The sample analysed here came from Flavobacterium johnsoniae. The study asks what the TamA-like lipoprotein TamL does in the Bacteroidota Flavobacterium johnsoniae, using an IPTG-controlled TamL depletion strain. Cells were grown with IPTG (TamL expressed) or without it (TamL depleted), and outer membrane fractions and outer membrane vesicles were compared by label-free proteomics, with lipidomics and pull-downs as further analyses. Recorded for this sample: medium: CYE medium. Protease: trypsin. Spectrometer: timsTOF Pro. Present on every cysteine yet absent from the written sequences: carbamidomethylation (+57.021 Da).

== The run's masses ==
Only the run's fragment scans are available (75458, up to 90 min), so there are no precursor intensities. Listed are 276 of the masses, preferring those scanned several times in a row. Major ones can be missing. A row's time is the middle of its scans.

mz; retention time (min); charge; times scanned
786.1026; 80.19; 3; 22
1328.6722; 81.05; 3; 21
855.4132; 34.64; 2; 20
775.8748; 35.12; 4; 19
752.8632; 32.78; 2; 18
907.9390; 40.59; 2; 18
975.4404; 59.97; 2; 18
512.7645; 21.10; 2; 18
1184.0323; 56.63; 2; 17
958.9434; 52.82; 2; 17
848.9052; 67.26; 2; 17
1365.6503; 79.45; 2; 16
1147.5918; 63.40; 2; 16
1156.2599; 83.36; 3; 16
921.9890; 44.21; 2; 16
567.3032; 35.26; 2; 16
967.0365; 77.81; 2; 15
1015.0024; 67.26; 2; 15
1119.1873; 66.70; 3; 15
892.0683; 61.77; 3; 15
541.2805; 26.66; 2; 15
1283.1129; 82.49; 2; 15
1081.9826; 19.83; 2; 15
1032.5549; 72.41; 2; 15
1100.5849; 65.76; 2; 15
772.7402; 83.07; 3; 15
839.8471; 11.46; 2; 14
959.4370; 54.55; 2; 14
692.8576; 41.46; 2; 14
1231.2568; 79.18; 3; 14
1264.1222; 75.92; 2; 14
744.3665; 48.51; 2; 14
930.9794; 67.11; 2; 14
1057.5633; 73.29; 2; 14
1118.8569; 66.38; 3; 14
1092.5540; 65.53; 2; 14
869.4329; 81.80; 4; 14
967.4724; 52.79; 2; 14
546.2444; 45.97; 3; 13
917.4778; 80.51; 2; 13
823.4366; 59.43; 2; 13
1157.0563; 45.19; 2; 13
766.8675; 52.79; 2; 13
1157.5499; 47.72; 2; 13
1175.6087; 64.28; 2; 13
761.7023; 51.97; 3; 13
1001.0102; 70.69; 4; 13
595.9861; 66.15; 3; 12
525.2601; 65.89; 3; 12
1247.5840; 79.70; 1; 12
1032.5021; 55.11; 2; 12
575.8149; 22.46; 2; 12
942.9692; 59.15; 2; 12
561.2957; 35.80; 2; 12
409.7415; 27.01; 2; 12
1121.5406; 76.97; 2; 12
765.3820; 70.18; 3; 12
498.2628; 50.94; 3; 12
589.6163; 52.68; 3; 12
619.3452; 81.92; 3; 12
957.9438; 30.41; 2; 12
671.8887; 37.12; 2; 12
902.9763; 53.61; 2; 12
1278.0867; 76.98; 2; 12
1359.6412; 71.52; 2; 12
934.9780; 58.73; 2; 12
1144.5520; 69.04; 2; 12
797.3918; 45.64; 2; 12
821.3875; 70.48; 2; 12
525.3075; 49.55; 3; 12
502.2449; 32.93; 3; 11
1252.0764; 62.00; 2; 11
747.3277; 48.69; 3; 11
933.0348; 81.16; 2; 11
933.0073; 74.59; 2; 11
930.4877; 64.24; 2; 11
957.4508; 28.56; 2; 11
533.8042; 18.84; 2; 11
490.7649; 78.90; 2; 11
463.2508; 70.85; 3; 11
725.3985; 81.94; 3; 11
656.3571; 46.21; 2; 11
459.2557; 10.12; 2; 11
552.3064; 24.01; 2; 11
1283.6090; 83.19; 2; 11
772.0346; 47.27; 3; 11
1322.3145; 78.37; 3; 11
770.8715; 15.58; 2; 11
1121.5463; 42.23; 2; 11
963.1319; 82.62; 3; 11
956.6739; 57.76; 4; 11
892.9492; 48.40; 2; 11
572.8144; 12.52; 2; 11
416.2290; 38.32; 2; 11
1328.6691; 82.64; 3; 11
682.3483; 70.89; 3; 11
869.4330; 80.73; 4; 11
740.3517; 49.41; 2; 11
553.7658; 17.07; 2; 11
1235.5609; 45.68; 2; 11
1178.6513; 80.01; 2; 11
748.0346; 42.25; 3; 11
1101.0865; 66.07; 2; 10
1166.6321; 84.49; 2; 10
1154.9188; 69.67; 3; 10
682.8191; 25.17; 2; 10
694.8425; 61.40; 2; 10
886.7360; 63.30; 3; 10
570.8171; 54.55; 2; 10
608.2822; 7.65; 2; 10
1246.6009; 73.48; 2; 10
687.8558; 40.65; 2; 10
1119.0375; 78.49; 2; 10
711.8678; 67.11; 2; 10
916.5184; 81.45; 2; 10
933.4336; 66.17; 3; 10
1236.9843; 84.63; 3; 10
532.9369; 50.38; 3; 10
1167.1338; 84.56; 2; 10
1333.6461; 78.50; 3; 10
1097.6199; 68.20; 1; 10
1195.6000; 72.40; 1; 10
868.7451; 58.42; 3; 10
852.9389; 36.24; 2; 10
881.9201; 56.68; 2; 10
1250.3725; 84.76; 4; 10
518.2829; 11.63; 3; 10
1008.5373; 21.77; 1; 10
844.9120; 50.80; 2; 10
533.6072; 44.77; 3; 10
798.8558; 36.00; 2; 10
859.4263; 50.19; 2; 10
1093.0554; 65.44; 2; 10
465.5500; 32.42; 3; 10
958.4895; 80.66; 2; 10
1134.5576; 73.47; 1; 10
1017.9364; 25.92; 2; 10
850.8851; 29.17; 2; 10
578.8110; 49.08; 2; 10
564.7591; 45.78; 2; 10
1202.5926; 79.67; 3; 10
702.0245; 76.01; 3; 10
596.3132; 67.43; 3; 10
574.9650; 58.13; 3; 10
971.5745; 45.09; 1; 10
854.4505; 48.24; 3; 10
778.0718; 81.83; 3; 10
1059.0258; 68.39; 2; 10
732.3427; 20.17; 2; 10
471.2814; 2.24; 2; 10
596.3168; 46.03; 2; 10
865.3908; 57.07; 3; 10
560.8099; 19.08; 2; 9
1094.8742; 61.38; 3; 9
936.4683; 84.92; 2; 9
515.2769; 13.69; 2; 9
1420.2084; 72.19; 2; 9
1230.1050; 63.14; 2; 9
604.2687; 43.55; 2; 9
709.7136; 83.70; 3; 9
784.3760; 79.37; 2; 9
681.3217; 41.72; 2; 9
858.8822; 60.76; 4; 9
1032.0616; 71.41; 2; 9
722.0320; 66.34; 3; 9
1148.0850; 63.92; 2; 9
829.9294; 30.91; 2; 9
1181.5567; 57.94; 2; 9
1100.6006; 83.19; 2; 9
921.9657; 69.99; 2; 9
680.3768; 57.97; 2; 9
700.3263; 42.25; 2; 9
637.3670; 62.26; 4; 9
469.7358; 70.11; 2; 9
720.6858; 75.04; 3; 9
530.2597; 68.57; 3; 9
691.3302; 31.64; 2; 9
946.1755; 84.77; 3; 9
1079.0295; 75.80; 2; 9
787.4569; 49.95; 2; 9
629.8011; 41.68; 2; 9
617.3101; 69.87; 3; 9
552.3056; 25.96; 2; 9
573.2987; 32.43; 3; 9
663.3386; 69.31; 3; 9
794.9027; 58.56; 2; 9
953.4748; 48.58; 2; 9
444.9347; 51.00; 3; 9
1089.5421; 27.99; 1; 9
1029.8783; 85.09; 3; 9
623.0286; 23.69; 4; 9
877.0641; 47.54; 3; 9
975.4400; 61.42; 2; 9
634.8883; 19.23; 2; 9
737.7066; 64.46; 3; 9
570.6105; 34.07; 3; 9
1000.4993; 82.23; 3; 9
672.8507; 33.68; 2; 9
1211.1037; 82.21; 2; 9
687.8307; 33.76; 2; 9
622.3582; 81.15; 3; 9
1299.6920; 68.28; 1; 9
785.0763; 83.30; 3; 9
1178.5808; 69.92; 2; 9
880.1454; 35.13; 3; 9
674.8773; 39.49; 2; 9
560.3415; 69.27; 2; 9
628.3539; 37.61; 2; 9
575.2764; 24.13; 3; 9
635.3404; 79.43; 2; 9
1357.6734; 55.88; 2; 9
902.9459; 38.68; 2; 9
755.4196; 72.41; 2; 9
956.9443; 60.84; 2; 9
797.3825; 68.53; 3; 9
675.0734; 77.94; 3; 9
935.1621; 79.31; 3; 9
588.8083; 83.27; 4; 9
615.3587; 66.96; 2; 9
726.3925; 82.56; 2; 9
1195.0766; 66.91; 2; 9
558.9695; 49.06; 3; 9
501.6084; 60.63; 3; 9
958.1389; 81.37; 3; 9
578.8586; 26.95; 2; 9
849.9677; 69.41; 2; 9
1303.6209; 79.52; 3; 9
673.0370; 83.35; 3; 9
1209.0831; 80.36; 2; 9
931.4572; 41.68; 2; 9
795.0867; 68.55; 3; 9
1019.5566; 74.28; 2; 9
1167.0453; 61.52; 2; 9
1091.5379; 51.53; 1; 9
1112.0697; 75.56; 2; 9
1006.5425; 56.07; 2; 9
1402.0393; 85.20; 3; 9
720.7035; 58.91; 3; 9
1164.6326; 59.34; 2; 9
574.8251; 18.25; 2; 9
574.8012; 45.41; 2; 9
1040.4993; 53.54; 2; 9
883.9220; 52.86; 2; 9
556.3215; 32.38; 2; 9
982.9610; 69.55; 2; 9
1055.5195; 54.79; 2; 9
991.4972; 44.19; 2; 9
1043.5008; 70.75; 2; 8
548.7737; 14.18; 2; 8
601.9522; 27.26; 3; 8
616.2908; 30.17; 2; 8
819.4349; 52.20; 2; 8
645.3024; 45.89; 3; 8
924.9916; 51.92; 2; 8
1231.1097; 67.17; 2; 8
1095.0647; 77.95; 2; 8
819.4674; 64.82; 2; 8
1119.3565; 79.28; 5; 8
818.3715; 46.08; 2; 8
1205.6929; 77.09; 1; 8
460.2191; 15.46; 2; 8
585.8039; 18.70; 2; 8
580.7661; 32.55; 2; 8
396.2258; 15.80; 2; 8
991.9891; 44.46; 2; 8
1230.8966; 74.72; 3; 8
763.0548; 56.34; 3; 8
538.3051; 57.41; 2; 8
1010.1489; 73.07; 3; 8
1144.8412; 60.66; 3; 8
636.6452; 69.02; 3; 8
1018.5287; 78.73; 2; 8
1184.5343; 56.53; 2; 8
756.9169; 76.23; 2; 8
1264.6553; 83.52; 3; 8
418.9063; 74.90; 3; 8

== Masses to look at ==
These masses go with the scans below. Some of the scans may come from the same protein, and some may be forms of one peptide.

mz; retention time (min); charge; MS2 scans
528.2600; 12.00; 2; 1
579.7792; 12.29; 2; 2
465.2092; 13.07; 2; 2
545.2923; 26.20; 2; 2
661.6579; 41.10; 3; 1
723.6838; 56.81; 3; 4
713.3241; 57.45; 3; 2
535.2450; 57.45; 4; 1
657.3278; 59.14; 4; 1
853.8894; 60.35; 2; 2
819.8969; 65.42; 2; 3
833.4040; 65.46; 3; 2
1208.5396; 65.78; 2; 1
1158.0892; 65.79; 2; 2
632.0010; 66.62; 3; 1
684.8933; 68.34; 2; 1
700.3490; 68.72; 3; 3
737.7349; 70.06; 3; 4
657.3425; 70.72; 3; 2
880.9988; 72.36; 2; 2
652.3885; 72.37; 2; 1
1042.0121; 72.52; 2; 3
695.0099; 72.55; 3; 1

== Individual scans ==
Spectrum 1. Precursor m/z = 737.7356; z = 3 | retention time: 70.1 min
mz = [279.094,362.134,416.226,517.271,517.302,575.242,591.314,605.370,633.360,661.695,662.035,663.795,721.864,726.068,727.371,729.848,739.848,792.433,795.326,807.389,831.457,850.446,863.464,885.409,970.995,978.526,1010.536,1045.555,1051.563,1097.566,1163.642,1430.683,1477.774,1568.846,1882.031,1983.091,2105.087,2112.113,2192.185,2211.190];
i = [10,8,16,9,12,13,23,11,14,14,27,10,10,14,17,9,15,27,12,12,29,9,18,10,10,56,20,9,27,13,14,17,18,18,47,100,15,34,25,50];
Proposed peptides:
1. VETSIIKYDLAFDVNDKIK, probability 0.90
From: TonB-dependent receptor (Fjoh_0091, A5FNU5)
Labelled peaks:
y7(2+)	416.226
y17(3+)	661.695
y17(3+)+i	662.035
y7	831.457
y8	978.526
b13-H2O	1477.774
y13	1568.846
y16	1882.031
y17	1983.091
y18	2112.113
precursor	2211.190

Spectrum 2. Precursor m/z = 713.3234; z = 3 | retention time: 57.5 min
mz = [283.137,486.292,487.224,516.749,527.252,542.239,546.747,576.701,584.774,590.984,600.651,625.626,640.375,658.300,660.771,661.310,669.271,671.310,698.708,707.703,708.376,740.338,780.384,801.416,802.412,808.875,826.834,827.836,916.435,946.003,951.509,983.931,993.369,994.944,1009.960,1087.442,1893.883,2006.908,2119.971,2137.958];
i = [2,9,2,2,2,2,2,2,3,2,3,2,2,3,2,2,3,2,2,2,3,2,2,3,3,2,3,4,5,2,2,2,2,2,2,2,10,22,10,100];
Proposed peptides:
1. MDGKEVYFDHDWEPIEK, probability 0.90
From: Biosynthetic peptidoglycan transglycosylase (mtgA, A0A1M5TH98)
Labelled peaks:
y4	486.292
y8(2+)	527.252
y9(2+)	584.774
y10(2+)	658.300
b11-NH3(2+)	660.771
b11(2+)	669.271
y6	801.416
b13(2+)	826.834
y7	916.435
y16-H2O(2+)	994.944
y16	2006.908
precursor	2137.958

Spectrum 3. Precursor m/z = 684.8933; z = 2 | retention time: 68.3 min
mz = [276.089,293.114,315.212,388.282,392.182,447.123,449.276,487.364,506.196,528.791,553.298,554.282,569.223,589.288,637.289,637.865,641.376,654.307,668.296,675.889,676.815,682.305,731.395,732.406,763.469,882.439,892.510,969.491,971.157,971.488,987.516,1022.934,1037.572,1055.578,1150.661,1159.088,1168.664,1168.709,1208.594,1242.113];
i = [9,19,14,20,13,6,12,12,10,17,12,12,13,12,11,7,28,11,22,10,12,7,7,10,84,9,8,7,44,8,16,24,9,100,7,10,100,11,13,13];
Proposed peptides:
1. SILYEFEVLKK, probability 0.99
From: Beta-carotene 15,15'-monooxygenase (SAMN05444388_101387, A0A1M5GF99)
Labelled peaks:
internal YE	293.114
y4	487.364
internal YEFE	569.223
y10(2+)	641.376
precursor-H2O(2+)	675.889
y6	763.469
b7	882.439
y7	892.510
y8-H2O	1037.572
y8	1055.578
y9-H2O	1150.661
y9	1168.664

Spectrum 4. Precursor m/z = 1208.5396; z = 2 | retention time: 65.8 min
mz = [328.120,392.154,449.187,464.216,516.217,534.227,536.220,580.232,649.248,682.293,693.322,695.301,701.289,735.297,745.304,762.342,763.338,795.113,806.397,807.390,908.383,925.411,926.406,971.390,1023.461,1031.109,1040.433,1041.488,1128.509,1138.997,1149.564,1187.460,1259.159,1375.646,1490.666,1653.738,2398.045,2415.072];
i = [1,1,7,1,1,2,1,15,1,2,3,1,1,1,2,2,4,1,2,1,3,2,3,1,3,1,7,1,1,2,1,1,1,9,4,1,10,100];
Proposed peptides:
1. AANNYDIYDPETNQIIMNCR selected as M+1, probability 0.90
From: Scramblase (SAMN05444388_102618, A0A1M5JN72)
Labelled peaks:
internal NNY	392.154
y3	449.187
b5-H2O	516.217
b5	534.227
y4	580.232
b6	649.248
y5	693.322
b7-NH3	745.304
b7	762.342
b7+i	763.338
y6	806.397
b8-NH3	908.383
b8	925.411
b8+i	926.406
b9	1040.433
y18-NH3(2+)	1128.509
y9	1149.564
y11	1375.646
y12	1490.666
y13	1653.738
precursor	2415.072

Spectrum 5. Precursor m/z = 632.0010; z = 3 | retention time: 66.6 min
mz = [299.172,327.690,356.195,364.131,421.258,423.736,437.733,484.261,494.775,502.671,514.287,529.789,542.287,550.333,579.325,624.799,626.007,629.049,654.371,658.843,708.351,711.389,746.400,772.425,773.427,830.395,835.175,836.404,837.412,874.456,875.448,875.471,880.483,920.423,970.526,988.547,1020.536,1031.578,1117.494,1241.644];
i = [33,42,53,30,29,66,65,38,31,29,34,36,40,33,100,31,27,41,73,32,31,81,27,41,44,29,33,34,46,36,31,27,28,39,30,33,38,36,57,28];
Proposed peptides:
1. RAQQGIGYLAQEASVFR, probability 0.90
From: Lipopolysaccharide export system ATP-binding protein (SAMN05444388_103272, A0A1M7DH59)
Labelled peaks:
internal QGI	299.172
b6(2+)	327.690
b7(2+)	356.195
y3	421.258
b8(2+)	437.733
b4	484.261
b10(2+)	529.789
y5	579.325
precursor-H2O(3+)	626.007
b6	654.371
b7	711.389
b8	874.456
b9-NH3	970.526
y9	1020.536

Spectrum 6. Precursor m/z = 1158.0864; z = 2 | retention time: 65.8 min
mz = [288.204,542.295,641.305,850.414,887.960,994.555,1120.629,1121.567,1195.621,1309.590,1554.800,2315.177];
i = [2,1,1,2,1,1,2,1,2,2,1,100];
Proposed peptides:
1. AGGGSVLYGSSAIGGSIHLNNDLR, probability 0.60
2. other, probability 0.40
From: TonB-dependent receptor (Fjoh_0091, A5FNU5), if the peptide is right
Labelled peaks:
y2	288.204
b7	542.295
y8	994.555
y10-NH3	1121.567
y11	1195.621
precursor	2315.177

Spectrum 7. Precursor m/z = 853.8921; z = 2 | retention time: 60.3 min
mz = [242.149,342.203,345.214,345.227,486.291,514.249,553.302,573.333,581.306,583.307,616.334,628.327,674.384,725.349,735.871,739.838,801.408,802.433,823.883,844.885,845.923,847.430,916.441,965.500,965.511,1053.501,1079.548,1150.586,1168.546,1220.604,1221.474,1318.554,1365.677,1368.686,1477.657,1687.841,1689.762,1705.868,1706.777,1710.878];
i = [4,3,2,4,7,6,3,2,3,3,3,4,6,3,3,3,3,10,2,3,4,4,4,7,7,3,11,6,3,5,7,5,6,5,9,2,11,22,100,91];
Compared with scan 2, the neutral mass is about 431.18 Da lighter. Recurring here: that scan's y4, y6 and y7.
Proposed peptides:
1. EVYFDHDWEPIEK, probability 0.90
From: Biosynthetic peptidoglycan transglycosylase (mtgA, A0A1M5TH98)
Labelled peaks:
y4	486.291
y11(2+)	739.838
y6	801.408
precursor-H2O(2+)	844.885
y7	916.441
y8	1053.501
y9	1168.546
b9	1221.474
b10	1318.554
precursor	1706.777
Further peaks fit a co-eluting peptide: LDITNANYQTEVLGR [z=2] - b3 342.203, y3 345.227, y5 573.333, b6 628.327, y6 674.384, y8 965.511, y9 1079.548, y10 1150.586, y12 1365.677

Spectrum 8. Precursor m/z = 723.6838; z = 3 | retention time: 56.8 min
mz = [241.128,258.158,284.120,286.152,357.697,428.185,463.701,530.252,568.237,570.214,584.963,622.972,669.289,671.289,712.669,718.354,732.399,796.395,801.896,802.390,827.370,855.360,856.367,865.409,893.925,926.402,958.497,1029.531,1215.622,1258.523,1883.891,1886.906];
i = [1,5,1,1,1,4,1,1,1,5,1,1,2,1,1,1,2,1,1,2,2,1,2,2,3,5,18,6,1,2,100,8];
Proposed peptides:
1. WVPGEGGGDVWAPENTDKVR, probability 0.90
From: TonB-dependent receptor (Fjoh_0091, A5FNU5)
Labelled peaks:
a2	258.158
b2	286.152
y6-H2O(2+)	357.697
y6	732.399
a9	827.370
b9	855.360
y16(2+)	865.409
y17(2+)	893.925
y8	958.497
y9	1029.531
y10	1215.622
y18	1883.891

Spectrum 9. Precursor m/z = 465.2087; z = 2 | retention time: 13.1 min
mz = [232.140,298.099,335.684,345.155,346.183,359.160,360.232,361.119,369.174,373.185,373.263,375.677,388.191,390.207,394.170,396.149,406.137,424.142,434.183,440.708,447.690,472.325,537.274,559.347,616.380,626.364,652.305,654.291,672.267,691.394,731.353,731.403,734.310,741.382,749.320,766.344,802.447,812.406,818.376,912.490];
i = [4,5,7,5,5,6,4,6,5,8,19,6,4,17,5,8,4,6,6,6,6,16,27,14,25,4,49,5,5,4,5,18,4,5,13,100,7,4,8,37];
Proposed peptides:
1. YNDFNTR, probability 0.99
From: TonB-dependent receptor (Fjoh_0091, A5FNU5)
Labelled peaks:
y3-NH3	373.185
y3	390.207
y4	537.274
y5	652.305
y6-NH3	749.320
y6	766.344
Further peaks fit a co-eluting peptide: QADGSVVVR [z=2] - y4 472.325, y6 616.380, y7 731.403, y8 802.447

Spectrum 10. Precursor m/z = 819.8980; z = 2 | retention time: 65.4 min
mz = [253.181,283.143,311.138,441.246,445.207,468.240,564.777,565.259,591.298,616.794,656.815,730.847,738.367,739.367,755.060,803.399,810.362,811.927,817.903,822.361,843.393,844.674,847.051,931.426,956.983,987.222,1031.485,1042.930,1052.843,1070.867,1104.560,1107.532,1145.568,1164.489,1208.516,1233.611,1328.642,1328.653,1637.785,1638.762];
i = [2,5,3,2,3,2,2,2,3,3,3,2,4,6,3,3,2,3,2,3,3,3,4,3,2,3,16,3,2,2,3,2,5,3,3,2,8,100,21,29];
Proposed peptides:
1. YFPSITSNNFTYGK, probability 0.90
From: TonB-dependent receptor (Fjoh_0091, A5FNU5)
Labelled peaks:
a2	283.143
b2	311.138
y4	468.240
y13(2+)	738.367
y7	843.393
y9	1031.485
y12	1328.653

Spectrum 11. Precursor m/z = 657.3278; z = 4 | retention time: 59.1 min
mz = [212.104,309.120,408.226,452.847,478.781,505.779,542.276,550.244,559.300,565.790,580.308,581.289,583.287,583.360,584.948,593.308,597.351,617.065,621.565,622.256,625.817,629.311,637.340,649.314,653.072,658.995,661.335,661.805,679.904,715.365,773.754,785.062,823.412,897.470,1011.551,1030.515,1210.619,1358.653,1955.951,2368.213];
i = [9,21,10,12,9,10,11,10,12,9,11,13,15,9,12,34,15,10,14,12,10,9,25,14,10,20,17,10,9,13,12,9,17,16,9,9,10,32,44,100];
Proposed peptides:
1. SGNPNLKPETSYQAEIGNEFFRK, probability 0.90
From: TonB-dependent receptor (Fjoh_0091, A5FNU5)
Labelled peaks:
y8(2+)	505.779
b6	583.287
y4	597.351
precursor-NH3(4+)	653.072
y11-NH3(2+)	661.335
y6-NH3	823.412
y7	897.470
y10	1210.619
y20	2368.213

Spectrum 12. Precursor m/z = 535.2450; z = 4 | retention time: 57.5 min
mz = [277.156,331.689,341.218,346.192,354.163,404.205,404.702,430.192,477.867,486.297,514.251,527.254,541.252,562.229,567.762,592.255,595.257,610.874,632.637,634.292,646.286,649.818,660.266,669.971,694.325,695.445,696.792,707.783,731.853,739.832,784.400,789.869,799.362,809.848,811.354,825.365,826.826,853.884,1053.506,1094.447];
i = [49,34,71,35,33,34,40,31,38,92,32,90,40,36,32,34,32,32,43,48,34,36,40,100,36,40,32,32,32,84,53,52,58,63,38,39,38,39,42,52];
Same neutral mass as scan 2, in a different charge state and at about the same time. Shared peaks include scan 2's b13(2+), y4 and y8(2+).
Proposed peptides:
1. MDGKEVYFDHDWEPIEK, probability 0.90
From: Biosynthetic peptidoglycan transglycosylase (mtgA, A0A1M5TH98)
Labelled peaks:
internal DGKE	430.192
y4	486.297
y8(2+)	527.254
b11-H2O(2+)	660.266
y11(2+)	739.832
y6-NH3	784.400
b13(2+)	826.826
y13(2+)	853.884
y8	1053.506

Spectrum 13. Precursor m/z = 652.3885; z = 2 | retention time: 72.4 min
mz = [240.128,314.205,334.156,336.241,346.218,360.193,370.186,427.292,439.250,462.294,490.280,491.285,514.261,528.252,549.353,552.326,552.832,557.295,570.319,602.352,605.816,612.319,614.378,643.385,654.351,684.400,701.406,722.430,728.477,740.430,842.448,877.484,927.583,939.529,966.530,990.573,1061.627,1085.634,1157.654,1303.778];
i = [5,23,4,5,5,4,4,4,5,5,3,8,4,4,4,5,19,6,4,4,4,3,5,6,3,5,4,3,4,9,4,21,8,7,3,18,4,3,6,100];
Proposed peptides:
1. SLLLHHLLTEK, probability 0.99
From: TonB-dependent receptor (Fjoh_0091, A5FNU5)
Labelled peaks:
b3	314.205
b4	427.292
y7(2+)	439.250
y4	490.280
y9(2+)	552.326
precursor-H2O(2+)	643.385
b6	701.406
y6-H2O	722.430
y6	740.430
y7	877.484
b8	927.583
y8	990.573
y9-H2O	1085.634
b10	1157.654

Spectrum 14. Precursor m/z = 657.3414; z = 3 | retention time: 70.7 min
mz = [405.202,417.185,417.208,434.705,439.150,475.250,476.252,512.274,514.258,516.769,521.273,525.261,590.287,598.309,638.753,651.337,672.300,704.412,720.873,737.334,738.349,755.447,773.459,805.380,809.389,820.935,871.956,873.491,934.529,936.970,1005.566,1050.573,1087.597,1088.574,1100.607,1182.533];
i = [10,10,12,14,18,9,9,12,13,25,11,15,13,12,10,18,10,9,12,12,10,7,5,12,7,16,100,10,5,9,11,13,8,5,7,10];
Proposed peptides:
1. VETSIIKYDLAFDVNDK, probability 0.90
From: TonB-dependent receptor (Fjoh_0091, A5FNU5)
Labelled peaks:
y4	475.250
b5-H2O	512.274
b9-NH3(2+)	516.769
y5	590.287
precursor-H2O(3+)	651.337
y12(2+)	720.873
y6	737.334
y14(2+)	820.935
b8	934.529
y10-NH3	1182.533

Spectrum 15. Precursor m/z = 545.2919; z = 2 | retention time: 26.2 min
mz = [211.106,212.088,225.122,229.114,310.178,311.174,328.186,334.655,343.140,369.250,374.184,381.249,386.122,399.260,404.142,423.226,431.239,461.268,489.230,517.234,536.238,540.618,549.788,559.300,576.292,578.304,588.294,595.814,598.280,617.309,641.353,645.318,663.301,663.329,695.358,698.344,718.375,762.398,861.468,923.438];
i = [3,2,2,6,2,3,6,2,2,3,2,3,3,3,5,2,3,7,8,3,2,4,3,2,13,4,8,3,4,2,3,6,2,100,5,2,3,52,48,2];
Proposed peptides:
1. EVVVSDSNLK, probability 0.99
From: TonB-dependent receptor (Fjoh_0091, A5FNU5)
Labelled peaks:
b2-H2O	211.106
b2	229.114
b3-H2O	310.178
b3	328.186
internal SDSN	404.142
y8(2+)	431.239
y4	461.268
y5	576.292
y6-H2O	645.318
y6	663.329
b7-H2O	698.344
y7	762.398
y8	861.468

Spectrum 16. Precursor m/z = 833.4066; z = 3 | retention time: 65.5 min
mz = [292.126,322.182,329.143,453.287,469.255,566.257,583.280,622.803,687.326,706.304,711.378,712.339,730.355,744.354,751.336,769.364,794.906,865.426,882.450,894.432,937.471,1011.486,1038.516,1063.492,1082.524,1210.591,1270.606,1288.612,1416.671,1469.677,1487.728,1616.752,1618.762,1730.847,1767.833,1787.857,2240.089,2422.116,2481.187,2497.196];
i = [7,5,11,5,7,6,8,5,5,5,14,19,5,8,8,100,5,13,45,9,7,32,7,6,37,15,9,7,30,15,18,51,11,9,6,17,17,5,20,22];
Against scan 11, this peptide measures about 128.08 Da lighter. Shared peaks include that scan's b6. Shifted by that mass: that scan's y4 to 469.255 (y3 here), y10 to 1082.524 (y9 here), y20 to 2240.089 (y19 here).
Proposed peptides:
1. SGNPNLKPETSYQAEIGNEFFR, probability 0.99
From: TonB-dependent receptor (Fjoh_0091, A5FNU5)
Labelled peaks:
internal YQ	292.126
y2	322.182
internal QAE	329.143
y3	469.255
b6-NH3	566.257
b6	583.280
y11(2+)	687.326
internal PETSYQ	706.304
b7	711.378
y5	712.339
b14(2+)	744.354
y6	769.364
b16(2+)	865.426
y7	882.450
b9	937.471
y8	1011.486
b10	1038.516
y18-NH3(2+)	1063.492
y9	1082.524
y10	1210.591
b12-H2O	1270.606
b12	1288.612
b13	1416.671
b14-H2O	1469.677
b14	1487.728
b15	1616.752
y19	2240.089

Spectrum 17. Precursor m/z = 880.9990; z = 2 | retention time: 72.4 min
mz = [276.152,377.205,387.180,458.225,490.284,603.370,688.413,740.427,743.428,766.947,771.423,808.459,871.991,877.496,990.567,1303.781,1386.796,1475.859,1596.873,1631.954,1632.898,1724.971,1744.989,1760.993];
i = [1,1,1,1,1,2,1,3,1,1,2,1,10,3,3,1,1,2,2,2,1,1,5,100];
Relative to scan 13, this peptide measures about 457.22 Da heavier. The peaks in common include that scan's y4, y6, y7 and y8. Shifted by that mass: scan 13's b3 to 771.423 (b8 here).
Proposed peptides:
1. EVGTASLLLHHLLTEK, probability 0.99
From: TonB-dependent receptor (Fjoh_0091, A5FNU5)
Labelled peaks:
y2	276.152
y3	377.205
b4	387.180
b5	458.225
y4	490.284
y5	603.370
y6	740.427
b14(2+)	743.428
y14(2+)	766.947
b8	771.423
precursor-H2O(2+)	871.991
y7	877.496
y8	990.567
y11	1303.781
y13	1475.859
b15-H2O	1596.873
y15	1631.954
precursor	1760.993

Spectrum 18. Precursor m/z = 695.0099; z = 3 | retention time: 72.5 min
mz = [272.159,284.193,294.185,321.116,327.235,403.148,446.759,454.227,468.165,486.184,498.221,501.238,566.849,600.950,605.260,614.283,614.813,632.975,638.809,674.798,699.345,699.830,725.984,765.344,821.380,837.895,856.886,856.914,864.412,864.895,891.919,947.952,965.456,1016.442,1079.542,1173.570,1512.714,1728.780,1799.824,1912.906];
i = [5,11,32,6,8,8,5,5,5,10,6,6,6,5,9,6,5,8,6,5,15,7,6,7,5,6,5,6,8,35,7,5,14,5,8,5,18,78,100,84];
Proposed peptides:
1. AVIASEDATFLTHNGFDFK, probability 0.99
From: Biosynthetic peptidoglycan transglycosylase (mtgA, A0A1M5TH98)
Labelled peaks:
internal IAS	272.159
b3	284.193
y2	294.185
internal ASED	403.148
y12(2+)	699.345
y14(2+)	821.380
y7	864.412
y15(2+)	864.895
y17-H2O(2+)	947.952
y8	965.456
y13	1512.714
y15	1728.780
y16	1799.824
y17	1912.906

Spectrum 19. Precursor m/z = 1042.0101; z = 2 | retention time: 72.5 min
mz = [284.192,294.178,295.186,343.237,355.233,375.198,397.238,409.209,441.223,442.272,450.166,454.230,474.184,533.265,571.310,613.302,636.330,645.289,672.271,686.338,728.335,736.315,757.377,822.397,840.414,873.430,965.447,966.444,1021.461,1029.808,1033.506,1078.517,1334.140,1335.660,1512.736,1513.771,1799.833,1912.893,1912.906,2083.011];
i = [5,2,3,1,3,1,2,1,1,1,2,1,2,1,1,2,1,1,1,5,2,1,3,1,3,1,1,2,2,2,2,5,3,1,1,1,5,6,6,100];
Same neutral mass as scan 18, at another charge and at about the same time. Shared peaks include that scan's b3, y2, y8, y13, y16 and y17.
Proposed peptides:
1. AVIASEDATFLTHNGFDFK, probability 0.99
From: Biosynthetic peptidoglycan transglycosylase (mtgA, A0A1M5TH98)
Labelled peaks:
b3	284.192
y2	294.178
b4	355.233
y3	409.209
b5	442.272
b6	571.310
y5	613.302
b7	686.338
b8	757.377
b9-H2O	840.414
y8	965.447
precursor-NH3(2+)	1033.506
y9	1078.517
y13	1512.736
y16	1799.833
y17	1912.906
precursor	2083.011

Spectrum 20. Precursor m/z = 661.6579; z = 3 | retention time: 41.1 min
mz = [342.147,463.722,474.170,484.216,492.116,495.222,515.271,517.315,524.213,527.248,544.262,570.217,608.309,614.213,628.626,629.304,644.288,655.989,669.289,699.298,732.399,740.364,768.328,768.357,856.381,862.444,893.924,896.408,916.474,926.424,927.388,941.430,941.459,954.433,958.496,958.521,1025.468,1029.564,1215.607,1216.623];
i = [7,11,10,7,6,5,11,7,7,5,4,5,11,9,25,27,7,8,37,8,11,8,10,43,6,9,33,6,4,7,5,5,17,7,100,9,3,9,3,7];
Compared with scan 8, this peptide measures about 186.08 Da lighter. Shared peaks include that scan's y6, y8, y10 and y17(2+). Shifted by that mass: that scan's b9 to 669.289 (b8 here).
Proposed peptides:
1. VPGEGGGDVWAPENTDKVR, probability 0.90
From: TonB-dependent receptor (Fjoh_0091, A5FNU5)
Labelled peaks:
y9(2+)	515.271
y4	517.315
y10(2+)	608.309
precursor-NH3(3+)	655.989
b8	669.289
y6	732.399
b9	768.357
y17(2+)	893.924
b18-NH3(2+)	896.408
y8-NH3	941.459
b10	954.433
y8	958.496
b11	1025.468
y10	1215.607

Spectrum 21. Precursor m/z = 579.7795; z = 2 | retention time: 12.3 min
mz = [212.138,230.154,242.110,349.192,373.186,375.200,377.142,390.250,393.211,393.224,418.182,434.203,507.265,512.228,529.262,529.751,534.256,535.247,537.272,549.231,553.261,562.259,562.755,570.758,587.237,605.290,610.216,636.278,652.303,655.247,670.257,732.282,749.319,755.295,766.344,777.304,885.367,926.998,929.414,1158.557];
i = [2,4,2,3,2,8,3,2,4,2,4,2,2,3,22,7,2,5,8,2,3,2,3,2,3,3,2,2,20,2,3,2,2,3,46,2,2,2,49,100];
Against scan 9, the neutral mass is about 229.14 Da heavier. Recurring here: scan 9's y4, y5 and y6.
Proposed peptides:
1. TKYNDFNTR, probability 0.99
From: TonB-dependent receptor (Fjoh_0091, A5FNU5)
Labelled peaks:
b2-H2O	212.138
b2	230.154
y3-NH3	373.186
b3-H2O	375.200
b3	393.211
b4	507.265
y8(2+)	529.262
y4	537.272
y5	652.303
y6-NH3	749.319
y6	766.344
y7	929.414
precursor	1158.557

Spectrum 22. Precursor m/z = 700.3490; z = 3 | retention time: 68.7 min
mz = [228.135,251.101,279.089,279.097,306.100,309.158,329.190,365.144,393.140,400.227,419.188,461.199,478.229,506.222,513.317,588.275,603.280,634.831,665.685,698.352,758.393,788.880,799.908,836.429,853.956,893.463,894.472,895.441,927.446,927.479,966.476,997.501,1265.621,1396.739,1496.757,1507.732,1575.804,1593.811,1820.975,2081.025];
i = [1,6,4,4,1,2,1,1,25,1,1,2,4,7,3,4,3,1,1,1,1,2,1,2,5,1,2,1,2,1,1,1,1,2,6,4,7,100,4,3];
Proposed peptides:
1. DYNIPTQNFLGHADIAPGR, probability 0.99
From: N-acetylmuramoyl-L-alanine amidase (SAMN05444388_102522, A0A1M5JGJ9)
Labelled peaks:
internal NI	228.135
a2	251.101
b2	279.097
y3	329.190
a3	365.144
b3	393.140
y4	400.227
a4	478.229
b4	506.222
y5	513.317
internal PTQNF	588.275
b5	603.280
y13(2+)	698.352
y8	836.429
y16(2+)	853.956
y9	893.463
y9+i	894.472
y14	1496.757
y15-H2O	1575.804
y15	1593.811
y17	1820.975

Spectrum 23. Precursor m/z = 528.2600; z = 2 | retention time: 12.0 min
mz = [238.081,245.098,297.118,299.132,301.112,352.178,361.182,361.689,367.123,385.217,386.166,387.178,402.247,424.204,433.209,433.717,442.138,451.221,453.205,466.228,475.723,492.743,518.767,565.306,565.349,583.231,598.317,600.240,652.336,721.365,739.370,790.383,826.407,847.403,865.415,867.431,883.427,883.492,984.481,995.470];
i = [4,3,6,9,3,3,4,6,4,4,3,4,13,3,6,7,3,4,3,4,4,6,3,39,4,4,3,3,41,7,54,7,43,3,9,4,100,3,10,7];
Proposed peptides:
1. ATGSSSYINR, probability 0.99
From: Biosynthetic peptidoglycan transglycosylase (mtgA, A0A1M5TH98)
Labelled peaks:
b4-H2O	299.132
y6-H2O(2+)	361.182
y3-NH3	385.217
b5-H2O	386.166
y3	402.247
y8-H2O(2+)	433.209
internal SSYI	451.221
y9(2+)	492.743
y4	565.306
y5	652.336
y6-H2O	721.365
y6	739.370
y7	826.407
y8-H2O	865.415
y8	883.427
y9	984.481

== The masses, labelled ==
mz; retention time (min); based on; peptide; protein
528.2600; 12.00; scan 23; ATGSSSYINR; mtgA
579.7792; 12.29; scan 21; TKYNDFNTR; TonB-dependent receptor (A5FNU5)
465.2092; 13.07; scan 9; YNDFNTR; TonB-dependent receptor (A5FNU5)
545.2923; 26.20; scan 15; EVVVSDSNLK; TonB-dependent receptor (A5FNU5)
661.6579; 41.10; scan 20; VPGEGGGDVWAPENTDKVR; TonB-dependent receptor (A5FNU5)
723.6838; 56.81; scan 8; WVPGEGGGDVWAPENTDKVR; TonB-dependent receptor (A5FNU5)
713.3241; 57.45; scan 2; MDGKEVYFDHDWEPIEK; mtgA
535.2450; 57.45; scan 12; MDGKEVYFDHDWEPIEK; mtgA
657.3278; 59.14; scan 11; SGNPNLKPETSYQAEIGNEFFRK; TonB-dependent receptor (A5FNU5)
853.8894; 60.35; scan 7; EVYFDHDWEPIEK; mtgA
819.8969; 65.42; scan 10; YFPSITSNNFTYGK; TonB-dependent receptor (A5FNU5)
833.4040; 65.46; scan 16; SGNPNLKPETSYQAEIGNEFFR; TonB-dependent receptor (A5FNU5)
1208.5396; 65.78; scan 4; AANNYDIYDPETNQIIMNCR selected as M+1; Scramblase (A0A1M5JN72)
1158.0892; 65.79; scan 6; AGGGSVLYGSSAIGGSIHLNNDLR (uncertain); TonB-dependent receptor (A5FNU5), if the peptide is right
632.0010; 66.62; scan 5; RAQQGIGYLAQEASVFR; Lipopolysaccharide export system ATP-binding protein (A0A1M7DH59)
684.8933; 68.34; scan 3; SILYEFEVLKK; Beta-carotene 15,15'-monooxygenase (A0A1M5GF99)
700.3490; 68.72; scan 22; DYNIPTQNFLGHADIAPGR; N-acetylmuramoyl-L-alanine amidase (A0A1M5JGJ9)
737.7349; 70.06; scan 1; VETSIIKYDLAFDVNDKIK; TonB-dependent receptor (A5FNU5)
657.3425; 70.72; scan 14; VETSIIKYDLAFDVNDK; TonB-dependent receptor (A5FNU5)
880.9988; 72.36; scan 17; EVGTASLLLHHLLTEK; TonB-dependent receptor (A5FNU5)
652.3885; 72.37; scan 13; SLLLHHLLTEK; TonB-dependent receptor (A5FNU5)
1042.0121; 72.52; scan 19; AVIASEDATFLTHNGFDFK; mtgA
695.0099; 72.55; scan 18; AVIASEDATFLTHNGFDFK; mtgA

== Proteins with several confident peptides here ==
- Scans 1, 8, 9, 10, 11, 13, 14, 15, 16, 17, 20 and 21: 12 peptides of TonB-dependent receptor (Fjoh_0091, A5FNU5). These scans cover residues 17-26, 243-251, 278-310, 333-348, 404-426 and 445-464 of its 607 residues. Scan 6 may belong here too.
- Scans 2, 7, 12, 18, 19 and 23: 4 peptides of Biosynthetic peptidoglycan transglycosylase (mtgA, A0A1M5TH98). These scans cover residues 76-92, 100-118 and 229-238 of its 261 residues.